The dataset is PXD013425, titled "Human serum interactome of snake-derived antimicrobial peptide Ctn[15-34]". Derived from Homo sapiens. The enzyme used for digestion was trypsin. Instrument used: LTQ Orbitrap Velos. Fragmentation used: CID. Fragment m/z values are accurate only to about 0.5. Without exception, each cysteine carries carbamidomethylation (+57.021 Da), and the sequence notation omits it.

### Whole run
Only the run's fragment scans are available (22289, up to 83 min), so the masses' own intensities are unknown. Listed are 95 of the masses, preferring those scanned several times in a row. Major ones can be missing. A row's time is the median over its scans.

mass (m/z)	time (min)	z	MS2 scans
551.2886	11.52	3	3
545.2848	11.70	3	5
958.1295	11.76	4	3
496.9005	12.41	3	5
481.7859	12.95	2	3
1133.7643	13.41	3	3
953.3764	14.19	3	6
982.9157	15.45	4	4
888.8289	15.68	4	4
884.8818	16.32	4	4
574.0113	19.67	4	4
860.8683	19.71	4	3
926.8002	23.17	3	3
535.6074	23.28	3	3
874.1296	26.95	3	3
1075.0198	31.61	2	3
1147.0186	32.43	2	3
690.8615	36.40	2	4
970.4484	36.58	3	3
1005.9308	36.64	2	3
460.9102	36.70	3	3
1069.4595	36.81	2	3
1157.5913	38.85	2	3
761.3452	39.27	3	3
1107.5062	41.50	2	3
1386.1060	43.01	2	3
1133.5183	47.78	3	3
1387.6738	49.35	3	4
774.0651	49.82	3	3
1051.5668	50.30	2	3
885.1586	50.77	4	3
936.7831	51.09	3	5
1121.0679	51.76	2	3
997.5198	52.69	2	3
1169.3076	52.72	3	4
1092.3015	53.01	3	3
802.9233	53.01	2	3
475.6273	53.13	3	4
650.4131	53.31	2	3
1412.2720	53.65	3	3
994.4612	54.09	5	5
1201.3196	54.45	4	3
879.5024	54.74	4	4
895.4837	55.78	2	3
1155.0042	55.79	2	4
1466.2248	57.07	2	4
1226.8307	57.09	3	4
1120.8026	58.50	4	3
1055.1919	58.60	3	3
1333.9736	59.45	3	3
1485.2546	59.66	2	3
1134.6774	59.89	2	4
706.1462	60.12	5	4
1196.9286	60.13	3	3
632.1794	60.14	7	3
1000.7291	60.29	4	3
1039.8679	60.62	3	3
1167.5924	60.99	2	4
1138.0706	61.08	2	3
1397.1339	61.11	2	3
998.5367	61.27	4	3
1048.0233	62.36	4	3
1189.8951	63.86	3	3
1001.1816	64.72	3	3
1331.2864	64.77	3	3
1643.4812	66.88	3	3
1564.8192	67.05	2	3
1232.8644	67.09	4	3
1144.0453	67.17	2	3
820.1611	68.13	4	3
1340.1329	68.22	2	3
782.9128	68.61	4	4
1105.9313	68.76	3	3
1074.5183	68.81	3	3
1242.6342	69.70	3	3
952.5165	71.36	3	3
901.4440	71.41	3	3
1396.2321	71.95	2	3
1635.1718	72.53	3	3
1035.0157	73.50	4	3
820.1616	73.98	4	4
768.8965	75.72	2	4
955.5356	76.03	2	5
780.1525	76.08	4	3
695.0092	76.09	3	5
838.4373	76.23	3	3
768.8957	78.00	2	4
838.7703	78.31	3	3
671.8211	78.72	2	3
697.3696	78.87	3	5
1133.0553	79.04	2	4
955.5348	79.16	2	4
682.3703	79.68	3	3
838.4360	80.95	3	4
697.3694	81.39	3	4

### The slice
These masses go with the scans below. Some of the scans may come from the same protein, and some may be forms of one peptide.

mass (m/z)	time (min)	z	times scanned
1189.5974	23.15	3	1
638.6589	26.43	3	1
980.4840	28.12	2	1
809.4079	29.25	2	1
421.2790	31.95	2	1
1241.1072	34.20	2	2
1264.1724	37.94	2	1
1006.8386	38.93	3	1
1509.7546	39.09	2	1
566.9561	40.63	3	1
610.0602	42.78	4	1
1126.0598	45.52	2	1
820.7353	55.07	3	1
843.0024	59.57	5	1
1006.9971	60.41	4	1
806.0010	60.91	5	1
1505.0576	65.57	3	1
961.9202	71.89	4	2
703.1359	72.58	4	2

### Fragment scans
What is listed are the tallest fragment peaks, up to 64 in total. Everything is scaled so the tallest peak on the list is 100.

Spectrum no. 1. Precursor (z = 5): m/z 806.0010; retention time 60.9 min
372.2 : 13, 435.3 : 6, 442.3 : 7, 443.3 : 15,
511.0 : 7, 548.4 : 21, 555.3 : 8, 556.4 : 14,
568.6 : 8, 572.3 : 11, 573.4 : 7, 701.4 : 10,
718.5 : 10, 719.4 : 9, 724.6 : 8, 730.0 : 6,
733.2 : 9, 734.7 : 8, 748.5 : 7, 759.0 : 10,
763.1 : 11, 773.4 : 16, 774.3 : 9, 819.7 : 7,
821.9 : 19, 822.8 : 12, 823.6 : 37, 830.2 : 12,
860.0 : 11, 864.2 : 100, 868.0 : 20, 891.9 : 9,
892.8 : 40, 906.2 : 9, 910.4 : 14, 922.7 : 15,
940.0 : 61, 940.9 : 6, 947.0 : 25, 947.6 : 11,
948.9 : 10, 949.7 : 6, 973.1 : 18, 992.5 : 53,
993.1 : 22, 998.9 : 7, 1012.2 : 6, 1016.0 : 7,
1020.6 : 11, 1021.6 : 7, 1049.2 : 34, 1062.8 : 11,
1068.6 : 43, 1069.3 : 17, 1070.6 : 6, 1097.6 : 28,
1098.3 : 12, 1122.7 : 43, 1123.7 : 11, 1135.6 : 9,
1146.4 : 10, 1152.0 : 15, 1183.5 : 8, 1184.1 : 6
Assigned peaks:
- y3 +LFR, 435.3
- y4 +H, 572.3
- y5 +E, 701.4
- y8 +GYV, 1020.6
- y8++, 511.0
- y9 +N(deam), 1135.6
- y9++, 568.6
- y13++, 773.4
- y19+++, 763.1
- y21+++ +SD, 830.2
- y22+++ +I, 868.0
- y23+++ +D, 906.2
- y24+++ +T, 940.0
- y25+++ +V, 973.1
- y27+++ +ND, 1049.2
- y28+++ +G, 1068.6
- b7, 823.6
- b23+++, 860.0
- b3-NH3, 372.2
- b4-H2O, 442.3
- b4-NH3, 443.3
- b19-H2O++, 1070.6
- b31+++ or y30+++, 1152.0
- y8 M+1, 1021.6
Best hit: QLFALYSGNDVTDISDDRFPKPPEIAN(deam)GYVEHLFR selected as M+1
Confidence in the match: fairly confident
Source protein: Haptoglobin-related protein (HPR, P00739)

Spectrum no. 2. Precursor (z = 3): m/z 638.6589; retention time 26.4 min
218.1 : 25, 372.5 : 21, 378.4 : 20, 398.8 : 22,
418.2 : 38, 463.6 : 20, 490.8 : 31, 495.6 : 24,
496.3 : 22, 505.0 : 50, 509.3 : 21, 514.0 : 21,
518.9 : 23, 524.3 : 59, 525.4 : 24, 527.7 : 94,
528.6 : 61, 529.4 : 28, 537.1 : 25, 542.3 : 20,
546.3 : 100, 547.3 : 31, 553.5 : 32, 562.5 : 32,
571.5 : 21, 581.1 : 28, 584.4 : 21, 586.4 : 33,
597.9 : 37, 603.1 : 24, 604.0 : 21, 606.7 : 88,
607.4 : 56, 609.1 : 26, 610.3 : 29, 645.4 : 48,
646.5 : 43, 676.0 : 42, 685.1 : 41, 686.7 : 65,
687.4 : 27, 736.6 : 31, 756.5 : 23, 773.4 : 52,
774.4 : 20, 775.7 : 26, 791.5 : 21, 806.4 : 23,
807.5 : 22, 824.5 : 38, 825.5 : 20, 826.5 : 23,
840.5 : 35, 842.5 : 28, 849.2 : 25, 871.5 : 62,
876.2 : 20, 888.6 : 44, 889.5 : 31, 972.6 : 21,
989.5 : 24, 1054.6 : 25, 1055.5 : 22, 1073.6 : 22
Assigned peaks:
- y2 +AK, 218.1
- y4 +AE, 418.2
- y5 +Q, 546.3
- y6 +V, 645.4
- y7 +Q, 773.4
- y8 +D, 888.6
- y9 +T, 989.5
- y9++, 495.6
- y10++ +T(-h2o), 537.1
- y11++ +V, 586.4
- y14++ +GSG, 686.7
- y15++ +V, 736.6
- b5, 542.3
- b9, 842.5
- b10++ +T(-h2o), 463.6
- b11++ +T, 514.0
- b12++ +D, 571.5
- b14++ +QV, 685.1
- b17++ +QAE, 849.2
- y10-H2O, 1054.6
- y16-H2O++, 791.5
- b5-H2O, 524.3
- b14-H2O++, 676.0
- b5-H2O M+1, 525.4
- y5 M+1, 547.3
- y7 M+1, 774.4
- y8 M+1, 889.5
Best hit: EGKQVGSGVT(-h2o)TDQVQAEAK
Confidence in the match: leaning
Other candidates: EGKQVGS(-h2o)GVTTDQVQAEAK, doubtful
Source protein: Immunoglobulin heavy constant mu (IGHM, P01871) (or a close relative)

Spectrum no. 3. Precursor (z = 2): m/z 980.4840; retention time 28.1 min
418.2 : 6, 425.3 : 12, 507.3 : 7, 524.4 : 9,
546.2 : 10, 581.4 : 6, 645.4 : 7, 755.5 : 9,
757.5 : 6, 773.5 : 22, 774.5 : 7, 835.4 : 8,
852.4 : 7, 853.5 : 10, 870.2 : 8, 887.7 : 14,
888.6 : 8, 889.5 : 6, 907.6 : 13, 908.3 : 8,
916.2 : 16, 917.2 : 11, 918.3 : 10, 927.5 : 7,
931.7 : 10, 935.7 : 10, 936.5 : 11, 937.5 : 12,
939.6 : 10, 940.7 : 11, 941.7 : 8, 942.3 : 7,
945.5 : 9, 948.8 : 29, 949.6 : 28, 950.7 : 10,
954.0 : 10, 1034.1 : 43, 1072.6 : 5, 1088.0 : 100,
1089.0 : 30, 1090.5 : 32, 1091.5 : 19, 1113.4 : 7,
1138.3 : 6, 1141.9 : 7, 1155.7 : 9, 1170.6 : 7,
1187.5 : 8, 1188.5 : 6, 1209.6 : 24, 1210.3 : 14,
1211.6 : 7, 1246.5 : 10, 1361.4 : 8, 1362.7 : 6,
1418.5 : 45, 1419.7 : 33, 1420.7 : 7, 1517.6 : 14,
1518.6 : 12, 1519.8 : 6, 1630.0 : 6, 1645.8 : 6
Assigned peaks:
- y4, 418.2
- y5 +Q, 546.2
- y6 +V, 645.4
- y7 +Q, 773.5
- y10 +TTD, 1090.5
- y12 +GV, 1246.5
- y13 +S(fo), 1361.4
- y14 +G, 1418.5
- y15 +V, 1517.6
- y16 +Q, 1645.8
- y17++ +K, 887.7
- y18++ +G, 916.2
- b12, 1187.5
- b4-H2O, 425.3
- b5-H2O, 524.4
- b6-H2O, 581.4
- b9-H2O, 852.4
- b12-NH3, 1170.6
- y7 M+1, 774.5
- y10 M+1, 1091.5
- b12 M+1, 1188.5
- y14 M+1, 1419.7
- y15 M+1, 1518.6
Best hit: EGKQVGS(fo)GVTTDQVQAEAK
Confidence in the match: fairly confident
Source protein: Immunoglobulin heavy constant mu (IGHM, P01871) (or a close relative)

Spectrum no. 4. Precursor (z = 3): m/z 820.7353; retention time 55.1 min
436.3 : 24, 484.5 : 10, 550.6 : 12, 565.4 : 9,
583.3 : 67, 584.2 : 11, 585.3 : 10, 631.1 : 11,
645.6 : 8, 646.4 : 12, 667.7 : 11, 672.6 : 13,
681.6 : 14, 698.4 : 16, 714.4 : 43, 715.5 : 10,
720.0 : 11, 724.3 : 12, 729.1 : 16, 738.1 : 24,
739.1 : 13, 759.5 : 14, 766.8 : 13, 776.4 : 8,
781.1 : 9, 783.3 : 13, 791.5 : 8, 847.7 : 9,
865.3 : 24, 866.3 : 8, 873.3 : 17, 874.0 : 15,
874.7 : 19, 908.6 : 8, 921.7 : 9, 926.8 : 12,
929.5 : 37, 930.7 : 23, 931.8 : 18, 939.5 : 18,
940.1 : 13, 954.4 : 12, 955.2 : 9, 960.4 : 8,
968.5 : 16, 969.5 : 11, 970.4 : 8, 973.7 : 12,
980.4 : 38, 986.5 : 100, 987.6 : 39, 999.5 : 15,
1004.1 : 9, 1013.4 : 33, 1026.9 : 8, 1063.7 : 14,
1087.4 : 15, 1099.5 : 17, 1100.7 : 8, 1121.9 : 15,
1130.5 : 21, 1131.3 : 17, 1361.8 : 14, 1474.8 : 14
Assigned peaks:
- y3 +TCR, 436.3
- y4 +F, 583.3
- y5 +M, 714.4
- y7 +QS, 929.5
- y8 +G, 986.5
- y9 +L, 1099.5
- y9++, 550.6
- y16++, 980.4
- y18++ +TL, 1087.4
- y19++ +S, 1130.5
- b9, 973.7
- b12 +SDW, 1361.8
- b12++, 681.6
- b13 +L, 1474.8
- b13++, 738.1
- b14++ +G, 766.8
- b16++ +QS, 874.0
- b18++ +MF, 1013.4
- b19++ +T, 1063.7
- y8-H2O, 968.5
- b12-H2O++, 672.6
- b13-H2O++, 729.1
- b18-H2O++, 1004.1
- y4 M+1, 584.2
- y5 M+1, 715.5
- y8 M+1, 987.6
- y9 M+1, 1100.7
Best hit: VTSTLTIKESDWLGQSMFTCR
Confidence in the match: confident
Source protein: Immunoglobulin heavy constant mu (IGHM, P01871)

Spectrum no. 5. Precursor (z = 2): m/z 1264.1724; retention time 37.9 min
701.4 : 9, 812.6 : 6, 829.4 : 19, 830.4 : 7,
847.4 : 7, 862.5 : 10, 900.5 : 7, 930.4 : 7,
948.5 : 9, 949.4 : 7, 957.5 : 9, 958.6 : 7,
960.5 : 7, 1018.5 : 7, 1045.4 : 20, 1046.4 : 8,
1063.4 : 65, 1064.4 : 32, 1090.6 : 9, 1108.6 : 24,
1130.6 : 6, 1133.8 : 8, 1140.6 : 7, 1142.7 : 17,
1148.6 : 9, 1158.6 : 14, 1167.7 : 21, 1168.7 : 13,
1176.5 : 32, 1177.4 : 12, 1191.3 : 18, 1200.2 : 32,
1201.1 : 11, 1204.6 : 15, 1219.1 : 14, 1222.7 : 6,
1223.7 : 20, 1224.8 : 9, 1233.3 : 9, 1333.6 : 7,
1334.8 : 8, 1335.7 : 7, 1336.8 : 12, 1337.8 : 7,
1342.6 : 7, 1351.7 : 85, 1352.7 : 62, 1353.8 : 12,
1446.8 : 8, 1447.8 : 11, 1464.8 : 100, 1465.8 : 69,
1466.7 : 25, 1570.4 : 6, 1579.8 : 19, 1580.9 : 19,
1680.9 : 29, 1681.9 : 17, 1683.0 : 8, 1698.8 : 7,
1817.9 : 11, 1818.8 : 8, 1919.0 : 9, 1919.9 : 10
Assigned peaks:
- y6, 701.4
- y7 +Q, 829.4
- y8 +K, 957.5
- y10 +PL, 1167.7
- y12 +PS, 1351.7
- y13 +L, 1464.8
- y14 +D, 1579.8
- y15 +T, 1680.9
- y16 +H, 1817.9
- y17 +T, 1919.0
- y20++ +CTV, 1140.6
- b7, 847.4
- b8 +T, 948.5
- b9 +D, 1063.4
- b10 +L, 1176.5
- b15, 1698.8
- b20++, 1142.7
- y12-H2O, 1333.6
- y12-NH3, 1334.8
- y13-H2O, 1446.8
- y13-NH3, 1447.8
- y16-H2O++, 900.5
- b8-H2O, 930.4
- b9-H2O, 1045.4
- b10-H2O, 1158.6
- b12-H2O, 1342.6
- y7 M+1, 830.4
- b8 M+1, 949.4
- b9-H2O M+1, 1046.4
- b9 M+1, 1064.4
- y10 M+1, 1168.7
- b10 M+1, 1177.4
- y12-NH3 M+1, 1335.7
- y12 M+1, 1352.7
- y13 M+1, 1465.8
- y14 M+1, 1580.9
- y15 M+1, 1681.9
- y16 M+1, 1818.8
- y17 M+1, 1919.9
Best hit: FTCTVTHTDLPSPLKQTISRPK
Confidence in the match: confident
Source protein: Immunoglobulin heavy constant mu (IGHM, P01871) (or a close relative)

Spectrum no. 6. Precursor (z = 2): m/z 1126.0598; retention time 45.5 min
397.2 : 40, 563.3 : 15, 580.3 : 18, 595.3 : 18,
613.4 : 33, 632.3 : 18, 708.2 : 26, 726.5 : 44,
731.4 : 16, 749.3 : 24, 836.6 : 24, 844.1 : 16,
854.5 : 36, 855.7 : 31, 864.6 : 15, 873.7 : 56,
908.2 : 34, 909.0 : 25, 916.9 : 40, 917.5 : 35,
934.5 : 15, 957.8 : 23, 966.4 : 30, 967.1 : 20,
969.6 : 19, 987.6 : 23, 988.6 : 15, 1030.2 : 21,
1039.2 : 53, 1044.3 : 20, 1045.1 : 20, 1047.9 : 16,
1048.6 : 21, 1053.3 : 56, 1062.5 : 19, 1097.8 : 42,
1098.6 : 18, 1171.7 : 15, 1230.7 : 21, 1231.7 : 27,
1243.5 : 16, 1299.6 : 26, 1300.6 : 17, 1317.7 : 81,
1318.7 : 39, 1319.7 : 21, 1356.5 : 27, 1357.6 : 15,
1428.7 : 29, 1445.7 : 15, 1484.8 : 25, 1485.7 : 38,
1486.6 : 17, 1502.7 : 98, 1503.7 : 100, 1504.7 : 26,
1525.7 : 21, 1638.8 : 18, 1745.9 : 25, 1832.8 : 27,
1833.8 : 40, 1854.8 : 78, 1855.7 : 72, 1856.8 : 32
Assigned peaks:
- y3 +HLK, 397.2
- y5 +TD, 613.4
- y6 +L, 726.5
- y7 +K, 854.5
- y10 +DNF, 1230.7
- y11 +S, 1317.7
- y12 +Q, 1445.7
- y13 +G, 1502.7
- y15 +GW, 1745.9
- y15++, 873.7
- y16 +S, 1832.8
- y16++, 916.9
- y18++ +YV, 1047.9
- b6, 563.3
- b7 +W, 749.3
- b9 +GQ, 934.5
- b14, 1525.7
- b15 +L, 1638.8
- b17 +TD, 1854.8
- b19++ +HL, 1053.3
- y5-H2O, 595.3
- y12-NH3, 1428.7
- y13-H2O, 1484.8
- y13-NH3, 1485.7
- y15-H2O++, 864.6
- b7-H2O, 731.4
- y11 M+1, 1318.7
- y13-NH3 M+1, 1486.6
- y13 M+1, 1503.7
- b17 M+1, 1855.7
Best hit: VGYVSGWGQSDNFKLTDHLK
Confidence in the match: confident
Source protein: Haptoglobin-related protein (HPR, P00739)

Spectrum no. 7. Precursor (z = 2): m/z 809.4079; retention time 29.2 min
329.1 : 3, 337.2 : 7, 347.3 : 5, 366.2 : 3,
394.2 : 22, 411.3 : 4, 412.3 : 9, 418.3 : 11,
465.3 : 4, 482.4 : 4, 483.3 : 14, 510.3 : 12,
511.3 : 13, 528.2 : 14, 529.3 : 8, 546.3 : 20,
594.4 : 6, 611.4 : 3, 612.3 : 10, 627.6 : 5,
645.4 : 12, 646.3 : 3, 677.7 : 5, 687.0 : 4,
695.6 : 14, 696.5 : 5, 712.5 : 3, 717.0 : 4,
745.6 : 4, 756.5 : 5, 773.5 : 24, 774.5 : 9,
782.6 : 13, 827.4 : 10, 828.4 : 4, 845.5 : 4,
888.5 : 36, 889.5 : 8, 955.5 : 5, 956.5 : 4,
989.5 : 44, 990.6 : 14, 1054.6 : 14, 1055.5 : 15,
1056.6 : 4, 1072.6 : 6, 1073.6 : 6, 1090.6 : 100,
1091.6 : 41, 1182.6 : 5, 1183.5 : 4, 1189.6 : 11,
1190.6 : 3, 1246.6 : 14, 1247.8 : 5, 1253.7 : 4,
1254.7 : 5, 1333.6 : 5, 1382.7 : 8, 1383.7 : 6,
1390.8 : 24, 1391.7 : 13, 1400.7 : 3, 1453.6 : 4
Against scan 3, the neutral mass is about 342.15 Da lighter. The peaks in common include scan 3's y4, y5, y6, y7, y10 and y12. Shifted by that mass, divided by the ion's charge: scan 3's b12 to 845.5 (b9 here), y18++ to 745.6 (y15++ here).
Assigned peaks:
- y3 +EAK, 347.3
- y4 +A, 418.3
- y5 +Q, 546.3
- y6 +V, 645.4
- y7 +Q, 773.5
- y8 +D, 888.5
- y9 +T, 989.5
- y10 +T, 1090.6
- y11 +V, 1189.6
- y12 +G, 1246.6
- y13 +S, 1333.6
- y14 +G, 1390.8
- y15++ +V, 745.6
- b6, 528.2
- b9 +TTD, 845.5
- b14, 1400.7
- y3-H2O, 329.1
- y7-NH3, 756.5
- y10-NH3, 1073.6
- b5-H2O, 411.3
- b5-NH3, 412.3
- b6-H2O, 510.3
- b6-NH3, 511.3
- b7-H2O, 611.4
- b7-NH3, 612.3
- b8-H2O, 712.5
- b9-H2O, 827.4
- b10-H2O, 955.5
- b11-H2O, 1054.6
- b11-NH3, 1055.5
- b12-H2O, 1182.6
- b13-H2O, 1253.7
- b13-NH3, 1254.7
- b14-H2O, 1382.7
- b15-H2O, 1453.6
- y6 M+1, 646.3
- y7 M+1, 774.5
- y8 M+1, 889.5
- y9 M+1, 990.6
- b11-NH3 M+1, 1056.6
- y10 M+1, 1091.6
- y11 M+1, 1190.6
- y12 M+1, 1247.8
- y14 M+1, 1391.7
Best hit: QVGSGVTTDQVQAEAK
Confidence in the match: confident
Source protein: Immunoglobulin heavy constant mu (IGHM, P01871) (or a close relative)

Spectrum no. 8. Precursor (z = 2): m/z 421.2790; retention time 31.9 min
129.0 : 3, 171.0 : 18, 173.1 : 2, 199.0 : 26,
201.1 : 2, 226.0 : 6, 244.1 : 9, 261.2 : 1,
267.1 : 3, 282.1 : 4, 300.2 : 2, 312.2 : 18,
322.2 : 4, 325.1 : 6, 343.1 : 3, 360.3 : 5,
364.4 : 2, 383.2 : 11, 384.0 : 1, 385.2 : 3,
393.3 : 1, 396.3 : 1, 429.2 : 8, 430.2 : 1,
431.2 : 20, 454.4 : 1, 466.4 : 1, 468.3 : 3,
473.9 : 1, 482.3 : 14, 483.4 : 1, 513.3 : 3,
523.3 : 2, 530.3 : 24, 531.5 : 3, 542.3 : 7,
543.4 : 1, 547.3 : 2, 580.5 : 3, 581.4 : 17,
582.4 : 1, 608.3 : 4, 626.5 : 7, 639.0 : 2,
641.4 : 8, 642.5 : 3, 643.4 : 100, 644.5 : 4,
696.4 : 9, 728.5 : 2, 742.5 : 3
Assigned peaks:
- y3 +NVK, 360.3
- y5 +AV, 530.3
- y6 +L, 643.4
- y6++, 322.2
- y7 +V, 742.5
- b2 +VV, 199.0
- b3 +L, 312.2
- b4 +A, 383.2
- b5 +V, 482.3
- y1-H2O, 129.0
- y3-NH3, 343.1
- y5-NH3, 513.3
- a2, 171.0
- b4 M+1, 384.0
- b5 M+1, 483.4
- y6 M+1, 644.5
Best hit: VVLAVNVK
Confidence in the match: leaning
Other candidates: VLVAVNVK, doubtful

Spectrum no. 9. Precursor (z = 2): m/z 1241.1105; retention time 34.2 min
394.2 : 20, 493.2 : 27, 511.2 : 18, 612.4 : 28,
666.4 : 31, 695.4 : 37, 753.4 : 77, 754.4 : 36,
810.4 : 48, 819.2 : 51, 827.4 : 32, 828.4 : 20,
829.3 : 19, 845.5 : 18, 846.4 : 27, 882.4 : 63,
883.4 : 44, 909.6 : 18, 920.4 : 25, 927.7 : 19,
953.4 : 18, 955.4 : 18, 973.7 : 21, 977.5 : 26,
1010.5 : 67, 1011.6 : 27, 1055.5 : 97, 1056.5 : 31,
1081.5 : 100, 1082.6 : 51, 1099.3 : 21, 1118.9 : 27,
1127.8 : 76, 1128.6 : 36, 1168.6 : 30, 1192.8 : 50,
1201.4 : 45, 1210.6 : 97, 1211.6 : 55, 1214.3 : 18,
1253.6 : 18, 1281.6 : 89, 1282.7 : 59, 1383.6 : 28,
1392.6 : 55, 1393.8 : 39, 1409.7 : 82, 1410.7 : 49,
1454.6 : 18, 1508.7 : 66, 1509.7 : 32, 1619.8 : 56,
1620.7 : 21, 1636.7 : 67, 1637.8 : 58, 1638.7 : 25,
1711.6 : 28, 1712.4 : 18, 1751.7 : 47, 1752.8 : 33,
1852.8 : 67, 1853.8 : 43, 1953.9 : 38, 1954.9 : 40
Against scan 7, the neutral mass is about 863.41 Da heavier. The peaks in common include that scan's b9. Moved by the same mass: that scan's y3 to 1210.6 (y11 here), y4 to 1281.6 (y12 here), y5 to 1409.7 (y13 here), y6 to 1508.7 (y14 here), y7 to 1636.7 (y15 here).
Assigned peaks:
- y6, 666.4
- y7 +S, 753.4
- y8 +E, 882.4
- y9 +K, 1010.5
- y10 +A, 1081.5
- y11 +E, 1210.6
- y12 +A, 1281.6
- y13 +Q, 1409.7
- y14 +V, 1508.7
- y15 +Q, 1636.7
- y15++, 819.2
- y16 +D, 1751.7
- y17 +T, 1852.8
- y18 +T, 1953.9
- y18++, 977.5
- y21++ +SGV, 1099.3
- y22++ +G, 1127.8
- b9, 845.5
- y3-NH3, 394.2
- b6-NH3, 511.2
- b7-NH3, 612.4
- b9-H2O, 827.4
- b10-H2O, 955.4
- b13-H2O, 1253.6
- b14-NH3, 1383.6
- b15-NH3, 1454.6
- y20++ or b11-NH3, 1055.5
- y7 M+1, 754.4
- y8 M+1, 883.4
- y9 M+1, 1011.6
- y10 M+1, 1082.6
- y11 M+1, 1211.6
- y12 M+1, 1282.7
- y13 M+1, 1410.7
- y14 M+1, 1509.7
- y15 M+1, 1637.8
- y16 M+1, 1752.8
- y17 M+1, 1853.8
- y18 M+1, 1954.9
Best hit: QVGSGVTTDQVQAEAKESGPTTYK
Confidence in the match: confident
Source protein: Immunoglobulin heavy constant mu (IGHM, P01871) (or a close relative)

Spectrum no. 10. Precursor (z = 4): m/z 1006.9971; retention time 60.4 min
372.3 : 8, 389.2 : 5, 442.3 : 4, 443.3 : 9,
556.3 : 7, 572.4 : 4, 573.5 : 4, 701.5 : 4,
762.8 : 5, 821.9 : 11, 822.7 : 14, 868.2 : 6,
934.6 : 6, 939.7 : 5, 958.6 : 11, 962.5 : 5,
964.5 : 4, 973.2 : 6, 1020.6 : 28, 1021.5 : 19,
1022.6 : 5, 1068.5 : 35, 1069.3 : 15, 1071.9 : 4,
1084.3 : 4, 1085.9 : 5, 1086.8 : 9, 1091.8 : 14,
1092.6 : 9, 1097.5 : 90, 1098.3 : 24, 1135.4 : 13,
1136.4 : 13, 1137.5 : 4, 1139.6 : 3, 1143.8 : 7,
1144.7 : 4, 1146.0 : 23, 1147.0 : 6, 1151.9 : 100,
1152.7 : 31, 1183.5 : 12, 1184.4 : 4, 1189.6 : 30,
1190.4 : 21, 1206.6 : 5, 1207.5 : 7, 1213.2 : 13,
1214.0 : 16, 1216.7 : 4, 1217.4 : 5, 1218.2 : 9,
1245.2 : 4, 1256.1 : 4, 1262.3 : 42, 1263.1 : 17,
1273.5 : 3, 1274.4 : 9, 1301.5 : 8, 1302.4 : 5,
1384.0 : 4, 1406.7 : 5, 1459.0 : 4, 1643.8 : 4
Assigned peaks:
- y4, 572.4
- y5 +E, 701.5
- y8 +GYV, 1020.6
- y9 +N(deam), 1135.4
- y10 +A, 1206.6
- y19++, 1143.8
- y22++ +ISD, 1301.5
- y25++ +VTD, 1459.0
- y28+++ +GND, 1068.5
- y29+++ +S, 1097.5
- y32+++ +ALY, 1213.2
- y33+++ +F, 1262.3
- b3 +QLF, 389.2
- b3-NH3, 372.3
- b4-H2O, 442.3
- b4-NH3, 443.3
- b5-NH3, 556.3
- b13-H2O, 1406.7
- y30+++ or b31+++, 1151.9
- y31+++ or y10-NH3, 1189.6
- y8 M+1, 1021.5
Best hit: QLFALYSGNDVTDISDDRFPKPPEIAN(deam)GYVEHLFR
Confidence in the match: fairly confident
Source protein: Haptoglobin-related protein (HPR, P00739)

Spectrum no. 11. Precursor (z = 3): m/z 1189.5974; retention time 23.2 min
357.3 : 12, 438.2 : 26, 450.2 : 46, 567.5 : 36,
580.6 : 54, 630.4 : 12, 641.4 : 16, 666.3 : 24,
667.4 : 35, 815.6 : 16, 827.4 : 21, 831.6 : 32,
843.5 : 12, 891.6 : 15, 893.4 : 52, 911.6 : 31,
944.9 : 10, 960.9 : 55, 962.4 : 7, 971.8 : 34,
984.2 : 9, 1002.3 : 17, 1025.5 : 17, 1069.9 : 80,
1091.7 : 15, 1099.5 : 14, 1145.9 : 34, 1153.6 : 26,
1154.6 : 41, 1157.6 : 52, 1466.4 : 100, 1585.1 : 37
Assigned peaks: none
Best hit: no peptide assigned

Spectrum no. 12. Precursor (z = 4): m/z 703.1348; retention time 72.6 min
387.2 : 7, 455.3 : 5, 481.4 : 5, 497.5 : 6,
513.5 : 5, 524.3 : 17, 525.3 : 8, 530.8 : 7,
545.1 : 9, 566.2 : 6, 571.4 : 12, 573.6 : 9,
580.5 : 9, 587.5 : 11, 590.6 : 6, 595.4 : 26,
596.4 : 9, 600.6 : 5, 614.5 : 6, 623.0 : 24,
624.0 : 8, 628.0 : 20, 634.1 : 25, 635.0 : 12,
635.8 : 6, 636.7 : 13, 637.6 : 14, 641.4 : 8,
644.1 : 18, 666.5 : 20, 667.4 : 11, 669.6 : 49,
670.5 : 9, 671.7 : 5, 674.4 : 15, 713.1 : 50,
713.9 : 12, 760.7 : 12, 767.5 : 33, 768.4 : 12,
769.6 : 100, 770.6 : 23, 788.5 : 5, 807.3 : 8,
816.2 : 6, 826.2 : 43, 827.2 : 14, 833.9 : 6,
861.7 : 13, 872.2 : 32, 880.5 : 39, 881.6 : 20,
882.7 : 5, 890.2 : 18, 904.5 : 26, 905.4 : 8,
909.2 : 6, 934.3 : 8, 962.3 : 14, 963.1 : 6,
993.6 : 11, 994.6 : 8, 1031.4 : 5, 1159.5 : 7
Assigned peaks:
- y3 +VLR, 387.2
- y4 +H, 524.3
- y5 +A, 595.4
- y6 +A, 666.5
- y7 +T, 767.5
- y8 +L, 880.5
- y9 +I, 993.6
- y9++, 497.5
- y11++ +SW, 634.1
- y12++ +A, 669.6
- y13++ +S, 713.1
- y14++ +L, 769.6
- y15++ +L, 826.2
- y16++ +A, 861.7
- y17++ +G, 890.2
- y18+++ +S, 623.0
- y19++ +G, 962.3
- y24+++, 872.2
- y25+++ +P, 904.5
- b9, 1031.4
- b11 +GA, 1159.5
- b11++, 580.5
- b12++ +L, 636.7
- b17++, 909.2
- y4 M+1, 525.3
- y5 M+1, 596.4
- y6 M+1, 667.4
- y7 M+1, 768.4
- y8 M+1, 881.6
- y9 M+1, 994.6
Best hit: VPNDKWFGSGALLSASWILTAAHVLR
Confidence in the match: confident
Source protein: Isoform 2 of Mannan-binding lectin serine protease 1 (MASP1, P48740-2)

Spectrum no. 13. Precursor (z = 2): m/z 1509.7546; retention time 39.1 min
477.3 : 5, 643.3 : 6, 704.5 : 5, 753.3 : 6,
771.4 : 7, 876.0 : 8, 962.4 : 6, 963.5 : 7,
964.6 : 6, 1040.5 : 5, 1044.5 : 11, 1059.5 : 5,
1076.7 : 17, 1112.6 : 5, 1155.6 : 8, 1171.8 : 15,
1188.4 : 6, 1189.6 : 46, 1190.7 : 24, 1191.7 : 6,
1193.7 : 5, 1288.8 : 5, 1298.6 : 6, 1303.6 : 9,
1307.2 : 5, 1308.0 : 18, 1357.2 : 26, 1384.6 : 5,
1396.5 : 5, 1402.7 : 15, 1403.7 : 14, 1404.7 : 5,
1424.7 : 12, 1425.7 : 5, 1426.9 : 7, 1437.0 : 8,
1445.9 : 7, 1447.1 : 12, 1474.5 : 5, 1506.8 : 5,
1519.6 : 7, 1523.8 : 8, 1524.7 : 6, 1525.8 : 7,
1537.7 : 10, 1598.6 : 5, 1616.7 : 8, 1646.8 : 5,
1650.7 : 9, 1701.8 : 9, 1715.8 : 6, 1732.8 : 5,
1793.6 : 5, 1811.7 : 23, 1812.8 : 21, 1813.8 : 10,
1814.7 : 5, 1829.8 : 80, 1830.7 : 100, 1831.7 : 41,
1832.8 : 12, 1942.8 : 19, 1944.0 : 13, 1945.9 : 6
Assigned peaks:
- y6, 771.4
- y9 +GTD, 1044.5
- y11 +MQ, 1303.6
- y12 +V, 1402.7
- y15 +SKD, 1732.8
- y16 +P, 1829.8
- y17 +L, 1942.8
- b5, 477.3
- b10, 963.5
- b11 +L, 1076.7
- b12 +L, 1189.6
- b16, 1616.7
- y6-H2O, 753.3
- y10-NH3, 1155.6
- y12-H2O, 1384.6
- y16-H2O, 1811.7
- b11-NH3, 1059.5
- b12-H2O, 1171.8
- b10 M+1, 964.6
- b12 M+1, 1190.7
- y12 M+1, 1403.7
- y16-H2O M+1, 1812.8
- y16 M+1, 1830.7
- y17 M+1, 1944.0
Best hit: GGKYAATSQVLLPSKDVMQGTDEHVVCK
Confidence in the match: fairly confident
Source protein: Immunoglobulin heavy constant mu (IGHM, P01871)

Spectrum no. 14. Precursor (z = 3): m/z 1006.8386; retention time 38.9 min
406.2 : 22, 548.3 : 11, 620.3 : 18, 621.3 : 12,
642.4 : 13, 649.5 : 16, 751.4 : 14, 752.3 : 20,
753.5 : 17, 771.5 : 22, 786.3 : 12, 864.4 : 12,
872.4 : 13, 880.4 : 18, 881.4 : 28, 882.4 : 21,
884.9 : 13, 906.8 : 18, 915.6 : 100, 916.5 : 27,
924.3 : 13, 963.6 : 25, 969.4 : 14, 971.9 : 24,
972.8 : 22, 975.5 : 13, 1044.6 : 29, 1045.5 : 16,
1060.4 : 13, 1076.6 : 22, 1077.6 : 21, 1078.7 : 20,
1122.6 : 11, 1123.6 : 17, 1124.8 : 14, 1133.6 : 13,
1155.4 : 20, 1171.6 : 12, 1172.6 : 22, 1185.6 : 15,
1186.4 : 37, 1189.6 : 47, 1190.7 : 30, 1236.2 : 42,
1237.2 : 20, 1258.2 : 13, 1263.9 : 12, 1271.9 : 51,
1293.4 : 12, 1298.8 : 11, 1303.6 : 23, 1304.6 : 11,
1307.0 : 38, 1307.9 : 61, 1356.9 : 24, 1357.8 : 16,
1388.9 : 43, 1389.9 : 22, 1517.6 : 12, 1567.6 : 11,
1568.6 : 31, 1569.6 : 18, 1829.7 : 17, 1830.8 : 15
Same neutral mass as scan 13, in a different charge state and at about the same time. The peaks in common include that scan's b10, b11, b12, y6, y9, y11 and y16.
Assigned peaks:
- y5, 642.4
- y6 +E, 771.5
- y9 +GTD, 1044.6
- y10 +Q, 1172.6
- y11 +M, 1303.6
- y13 +DV, 1517.6
- y16 +PSK, 1829.7
- y16++, 915.6
- y17++ +L, 971.9
- y21++, 1185.6
- y22++ +T, 1236.2
- y23++ +A, 1271.9
- y25++ +YA, 1388.9
- b6, 548.3
- b9 +TSQ, 864.4
- b10 +V, 963.6
- b11 +L, 1076.6
- b12 +L, 1189.6
- b15++ +PSK, 751.4
- b18++ +DVM, 924.3
- b22++, 1124.8
- b26++, 1356.9
- b12-H2O, 1171.6
- y3 or b4, 406.2
- y24++ or b25++, 1307.0
- y9 M+1, 1045.5
- b12 M+1, 1190.7
- y11 M+1, 1304.6
- y16 M+1, 1830.8
Best hit: GGKYAATSQVLLPSKDVMQGTDEHVVCK
Confidence in the match: confident
Source protein: Immunoglobulin heavy constant mu (IGHM, P01871)

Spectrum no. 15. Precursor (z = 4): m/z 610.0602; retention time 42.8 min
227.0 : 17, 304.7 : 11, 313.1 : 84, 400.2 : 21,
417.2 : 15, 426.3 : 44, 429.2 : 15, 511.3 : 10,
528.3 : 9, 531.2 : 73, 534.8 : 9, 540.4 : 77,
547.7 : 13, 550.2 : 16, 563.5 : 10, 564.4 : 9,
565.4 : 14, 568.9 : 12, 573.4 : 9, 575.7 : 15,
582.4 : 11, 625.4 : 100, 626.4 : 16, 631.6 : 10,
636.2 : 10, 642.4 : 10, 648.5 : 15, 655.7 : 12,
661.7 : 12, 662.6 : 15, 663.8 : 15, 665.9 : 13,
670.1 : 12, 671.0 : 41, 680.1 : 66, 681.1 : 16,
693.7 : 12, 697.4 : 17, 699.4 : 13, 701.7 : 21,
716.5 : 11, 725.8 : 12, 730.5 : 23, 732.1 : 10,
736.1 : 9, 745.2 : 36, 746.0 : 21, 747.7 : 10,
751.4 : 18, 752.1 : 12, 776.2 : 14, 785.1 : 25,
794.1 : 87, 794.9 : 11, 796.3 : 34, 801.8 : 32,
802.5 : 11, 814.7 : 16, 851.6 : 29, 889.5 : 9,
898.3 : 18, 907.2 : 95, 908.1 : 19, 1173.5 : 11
Assigned peaks:
- y4, 400.2
- y5 +Q, 528.3
- y6 +P, 625.4
- y6++, 313.1
- y8 +PE, 851.6
- y8++, 426.3
- y10++ +PM, 540.4
- y11++ +A, 575.7
- y13++ +TS, 670.1
- b13++, 680.1
- b15++ +PM, 794.1
- b17++ +PE, 907.2
- y5-NH3, 511.3
- b13-H2O++, 671.0
- b15-H2O++, 785.1
- y6 M+1, 626.4
Best hit: GQPLSPEKYVTSAPMPEPQAPGR
Confidence in the match: fairly confident
Source protein: Immunoglobulin heavy constant mu (IGHM, P01871)

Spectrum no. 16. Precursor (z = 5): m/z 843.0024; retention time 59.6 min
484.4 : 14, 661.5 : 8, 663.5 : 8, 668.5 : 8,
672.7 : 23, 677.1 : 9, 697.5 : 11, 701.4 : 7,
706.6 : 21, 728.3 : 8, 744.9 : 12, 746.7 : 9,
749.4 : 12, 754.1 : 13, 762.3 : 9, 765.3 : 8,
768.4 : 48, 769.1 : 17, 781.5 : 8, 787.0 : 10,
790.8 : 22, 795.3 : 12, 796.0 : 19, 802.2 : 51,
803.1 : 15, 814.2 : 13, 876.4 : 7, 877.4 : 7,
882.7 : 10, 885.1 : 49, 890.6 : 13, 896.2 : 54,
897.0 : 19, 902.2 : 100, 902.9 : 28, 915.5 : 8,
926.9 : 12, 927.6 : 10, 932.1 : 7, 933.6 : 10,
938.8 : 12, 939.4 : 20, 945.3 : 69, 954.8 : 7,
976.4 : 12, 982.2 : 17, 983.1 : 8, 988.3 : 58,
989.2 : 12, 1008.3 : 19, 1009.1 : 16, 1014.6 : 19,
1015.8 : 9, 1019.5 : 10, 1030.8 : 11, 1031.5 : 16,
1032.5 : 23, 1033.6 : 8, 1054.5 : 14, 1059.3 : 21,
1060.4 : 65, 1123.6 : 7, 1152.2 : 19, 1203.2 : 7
Assigned peaks:
- y12++, 697.5
- y15++ +CVV, 876.4
- y18++ +TYT, 1059.3
- y18+++, 706.6
- y19++ +E, 1123.6
- y20++ +G, 1152.2
- y20+++, 768.4
- y21+++ +T, 802.2
- y23+++ +WN, 902.2
- y24+++ +E, 945.3
- y25+++ +E, 988.3
- y27+++ +SE, 1060.4
- b8, 933.6
- b9 +V, 1032.5
- b13++, 754.1
- b6-H2O, 701.4
- b8-H2O, 915.5
- b9-H2O, 1014.6
- b9 M+1, 1033.6
Best hit: YFAHSILTVSEEEWNTGETYTCVVAHEALPN(deam)RVTER selected as M+1
Confidence in the match: leaning
Other candidates: YFAHSILTVSEEEWN(deam)TGETYTCVVAHEALPN(deam)RVTER, doubtful
Source protein: Immunoglobulin heavy constant mu (IGHM, P01871)

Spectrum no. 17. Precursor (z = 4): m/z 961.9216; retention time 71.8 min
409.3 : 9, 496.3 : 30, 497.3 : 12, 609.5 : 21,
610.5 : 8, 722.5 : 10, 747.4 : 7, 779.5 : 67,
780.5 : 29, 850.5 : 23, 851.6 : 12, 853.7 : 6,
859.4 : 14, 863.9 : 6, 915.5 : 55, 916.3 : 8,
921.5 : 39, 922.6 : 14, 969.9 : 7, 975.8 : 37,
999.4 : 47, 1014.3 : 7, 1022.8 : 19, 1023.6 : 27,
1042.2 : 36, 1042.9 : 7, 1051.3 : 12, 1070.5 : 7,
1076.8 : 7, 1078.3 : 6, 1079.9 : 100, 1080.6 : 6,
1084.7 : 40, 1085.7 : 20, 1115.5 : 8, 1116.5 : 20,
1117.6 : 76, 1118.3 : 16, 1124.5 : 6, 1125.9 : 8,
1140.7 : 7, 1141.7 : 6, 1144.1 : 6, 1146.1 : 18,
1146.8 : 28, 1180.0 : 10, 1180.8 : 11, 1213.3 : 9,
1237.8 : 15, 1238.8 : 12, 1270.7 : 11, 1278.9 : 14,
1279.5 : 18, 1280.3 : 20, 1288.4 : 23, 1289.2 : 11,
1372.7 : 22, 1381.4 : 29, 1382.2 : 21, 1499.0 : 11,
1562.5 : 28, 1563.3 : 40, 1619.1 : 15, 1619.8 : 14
Assigned peaks:
- y3 +FDK, 409.3
- y4 +S, 496.3
- y5 +L, 609.5
- y6 +I, 722.5
- y7 +G, 779.5
- y8 +A, 850.5
- y9 +A, 921.5
- y10 +Y, 1084.7
- y11 +W, 1270.7
- y20++, 1140.7
- y29+++, 1070.5
- b19++, 1051.3
- b21++ +EE, 1180.0
- b22++ +D, 1237.8
- b23++ +T, 1288.4
- b24++ +W, 1381.4
- b28++, 1562.5
- b29++ +I, 1619.1
- b8-H2O, 999.4
- b19-H2O++, 1042.2
- b20++ or b9-NH3, 1115.5
- y4 M+1, 497.3
- y5 M+1, 610.5
- y7 M+1, 780.5
- y8 M+1, 851.6
- y9 M+1, 922.6
- y10 M+1, 1085.7
Best hit: YQEDTCYGDAGSAFAVHDLEEDTWYAAGILSFDK
Confidence in the match: fairly confident
Source protein: Haptoglobin-related protein (HPR, P00739)

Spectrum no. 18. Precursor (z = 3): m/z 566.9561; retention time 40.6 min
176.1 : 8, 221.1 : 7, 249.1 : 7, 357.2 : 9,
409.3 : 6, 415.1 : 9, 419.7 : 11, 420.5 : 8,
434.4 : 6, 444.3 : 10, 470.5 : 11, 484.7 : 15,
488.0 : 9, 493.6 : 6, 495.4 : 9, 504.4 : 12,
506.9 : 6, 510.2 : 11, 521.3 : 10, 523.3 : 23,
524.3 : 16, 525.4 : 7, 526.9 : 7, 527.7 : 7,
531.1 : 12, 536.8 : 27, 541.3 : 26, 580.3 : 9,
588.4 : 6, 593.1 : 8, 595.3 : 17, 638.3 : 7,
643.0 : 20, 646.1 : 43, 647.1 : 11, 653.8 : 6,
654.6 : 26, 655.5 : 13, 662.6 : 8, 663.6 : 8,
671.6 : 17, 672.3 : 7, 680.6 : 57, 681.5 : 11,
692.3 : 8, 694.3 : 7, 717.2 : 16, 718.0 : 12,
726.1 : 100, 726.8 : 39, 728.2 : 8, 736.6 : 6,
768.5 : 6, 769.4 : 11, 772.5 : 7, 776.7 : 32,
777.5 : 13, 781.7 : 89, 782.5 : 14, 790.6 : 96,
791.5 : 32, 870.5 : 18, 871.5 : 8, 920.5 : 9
Assigned peaks:
- y3 +PLK, 357.2
- y4 +S, 444.3
- y5 +P, 541.3
- y6 +L, 654.6
- y7 +D, 769.4
- y8 +T, 870.5
- y9++ +H, 504.4
- y11++ +VT(-h2o), 595.3
- y12++ +T, 646.1
- y13++ +C, 726.1
- y14++ +T, 776.7
- b2 +FT, 249.1
- b3 +C, 409.3
- b4 +T, 510.2
- b6 +VT(-h2o), 692.3
- b7++ +H, 415.1
- a2, 221.1
- b9++ or y5-H2O, 523.3
- y6 M+1, 655.5
- y8 M+1, 871.5
Best hit: FTCTVT(-h2o)HTDLPSPLK
Confidence in the match: leaning
Source protein: Immunoglobulin heavy constant mu (IGHM, P01871) (or a close relative), if the peptide is right

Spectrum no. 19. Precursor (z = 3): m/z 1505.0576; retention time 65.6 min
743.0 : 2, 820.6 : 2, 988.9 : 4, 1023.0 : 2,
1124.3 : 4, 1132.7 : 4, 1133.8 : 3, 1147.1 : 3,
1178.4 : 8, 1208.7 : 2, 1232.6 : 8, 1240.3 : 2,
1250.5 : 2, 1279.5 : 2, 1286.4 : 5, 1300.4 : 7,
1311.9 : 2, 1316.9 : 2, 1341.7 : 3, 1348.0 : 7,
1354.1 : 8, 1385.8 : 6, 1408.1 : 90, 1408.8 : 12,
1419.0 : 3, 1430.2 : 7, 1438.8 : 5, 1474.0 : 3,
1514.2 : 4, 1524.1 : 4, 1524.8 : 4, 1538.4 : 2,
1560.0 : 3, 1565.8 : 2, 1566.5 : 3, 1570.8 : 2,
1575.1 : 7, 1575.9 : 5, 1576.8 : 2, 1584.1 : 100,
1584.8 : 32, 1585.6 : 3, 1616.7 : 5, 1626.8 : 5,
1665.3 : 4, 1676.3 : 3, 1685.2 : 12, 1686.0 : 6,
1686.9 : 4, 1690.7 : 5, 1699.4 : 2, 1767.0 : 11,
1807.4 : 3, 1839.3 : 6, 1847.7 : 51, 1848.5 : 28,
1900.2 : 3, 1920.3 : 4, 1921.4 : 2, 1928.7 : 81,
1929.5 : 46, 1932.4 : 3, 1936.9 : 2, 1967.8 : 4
Assigned peaks: none
Best hit: no peptide assigned

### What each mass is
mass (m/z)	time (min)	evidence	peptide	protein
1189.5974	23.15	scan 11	not assigned	-
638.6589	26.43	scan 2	EGKQVGSGVT(-h2o)TDQVQAEAK (site uncertain)	IGHM (or a close relative)
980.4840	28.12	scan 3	EGKQVGS(fo)GVTTDQVQAEAK	IGHM (or a close relative)
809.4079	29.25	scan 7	QVGSGVTTDQVQAEAK	IGHM (or a close relative)
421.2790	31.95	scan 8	VVLAVNVK (uncertain)	-
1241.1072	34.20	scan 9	QVGSGVTTDQVQAEAKESGPTTYK	IGHM (or a close relative)
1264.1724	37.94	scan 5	FTCTVTHTDLPSPLKQTISRPK	IGHM (or a close relative)
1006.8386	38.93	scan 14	GGKYAATSQVLLPSKDVMQGTDEHVVCK	IGHM
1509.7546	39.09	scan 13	GGKYAATSQVLLPSKDVMQGTDEHVVCK	IGHM
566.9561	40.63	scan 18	FTCTVT(-h2o)HTDLPSPLK (uncertain)	IGHM (or a close relative), if the peptide is right
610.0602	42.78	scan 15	GQPLSPEKYVTSAPMPEPQAPGR	IGHM
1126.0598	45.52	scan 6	VGYVSGWGQSDNFKLTDHLK	HPR
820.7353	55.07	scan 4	VTSTLTIKESDWLGQSMFTCR	IGHM
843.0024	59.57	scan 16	YFAHSILTVSEEEWNTGETYTCVVAHEALPN(deam)RVTER selected as M+1 (uncertain)	IGHM
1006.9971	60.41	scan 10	QLFALYSGNDVTDISDDRFPKPPEIAN(deam)GYVEHLFR	HPR
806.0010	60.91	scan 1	QLFALYSGNDVTDISDDRFPKPPEIAN(deam)GYVEHLFR selected as M+1	HPR
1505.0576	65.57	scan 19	not assigned	-
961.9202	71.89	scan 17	YQEDTCYGDAGSAFAVHDLEEDTWYAAGILSFDK	HPR
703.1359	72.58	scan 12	VPNDKWFGSGALLSASWILTAAHVLR	MASP1

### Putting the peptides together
- Scans 1, 6, 10 and 17: 3 peptides of Haptoglobin-related protein (HPR, P00739). These scans cover residues 16-50, 220-239 and 288-321 of its 348 residues.
- Scans 2, 3, 4, 5, 7, 9, 13, 14, 15 and 16: 8 peptides of Immunoglobulin heavy constant mu (IGHM, P01871). These scans cover residues 62-89, 151-198, 301-322 and 369-427 of its 474 residues. 4 of the peptides could also come from a close relative. Scan 18 may belong here too.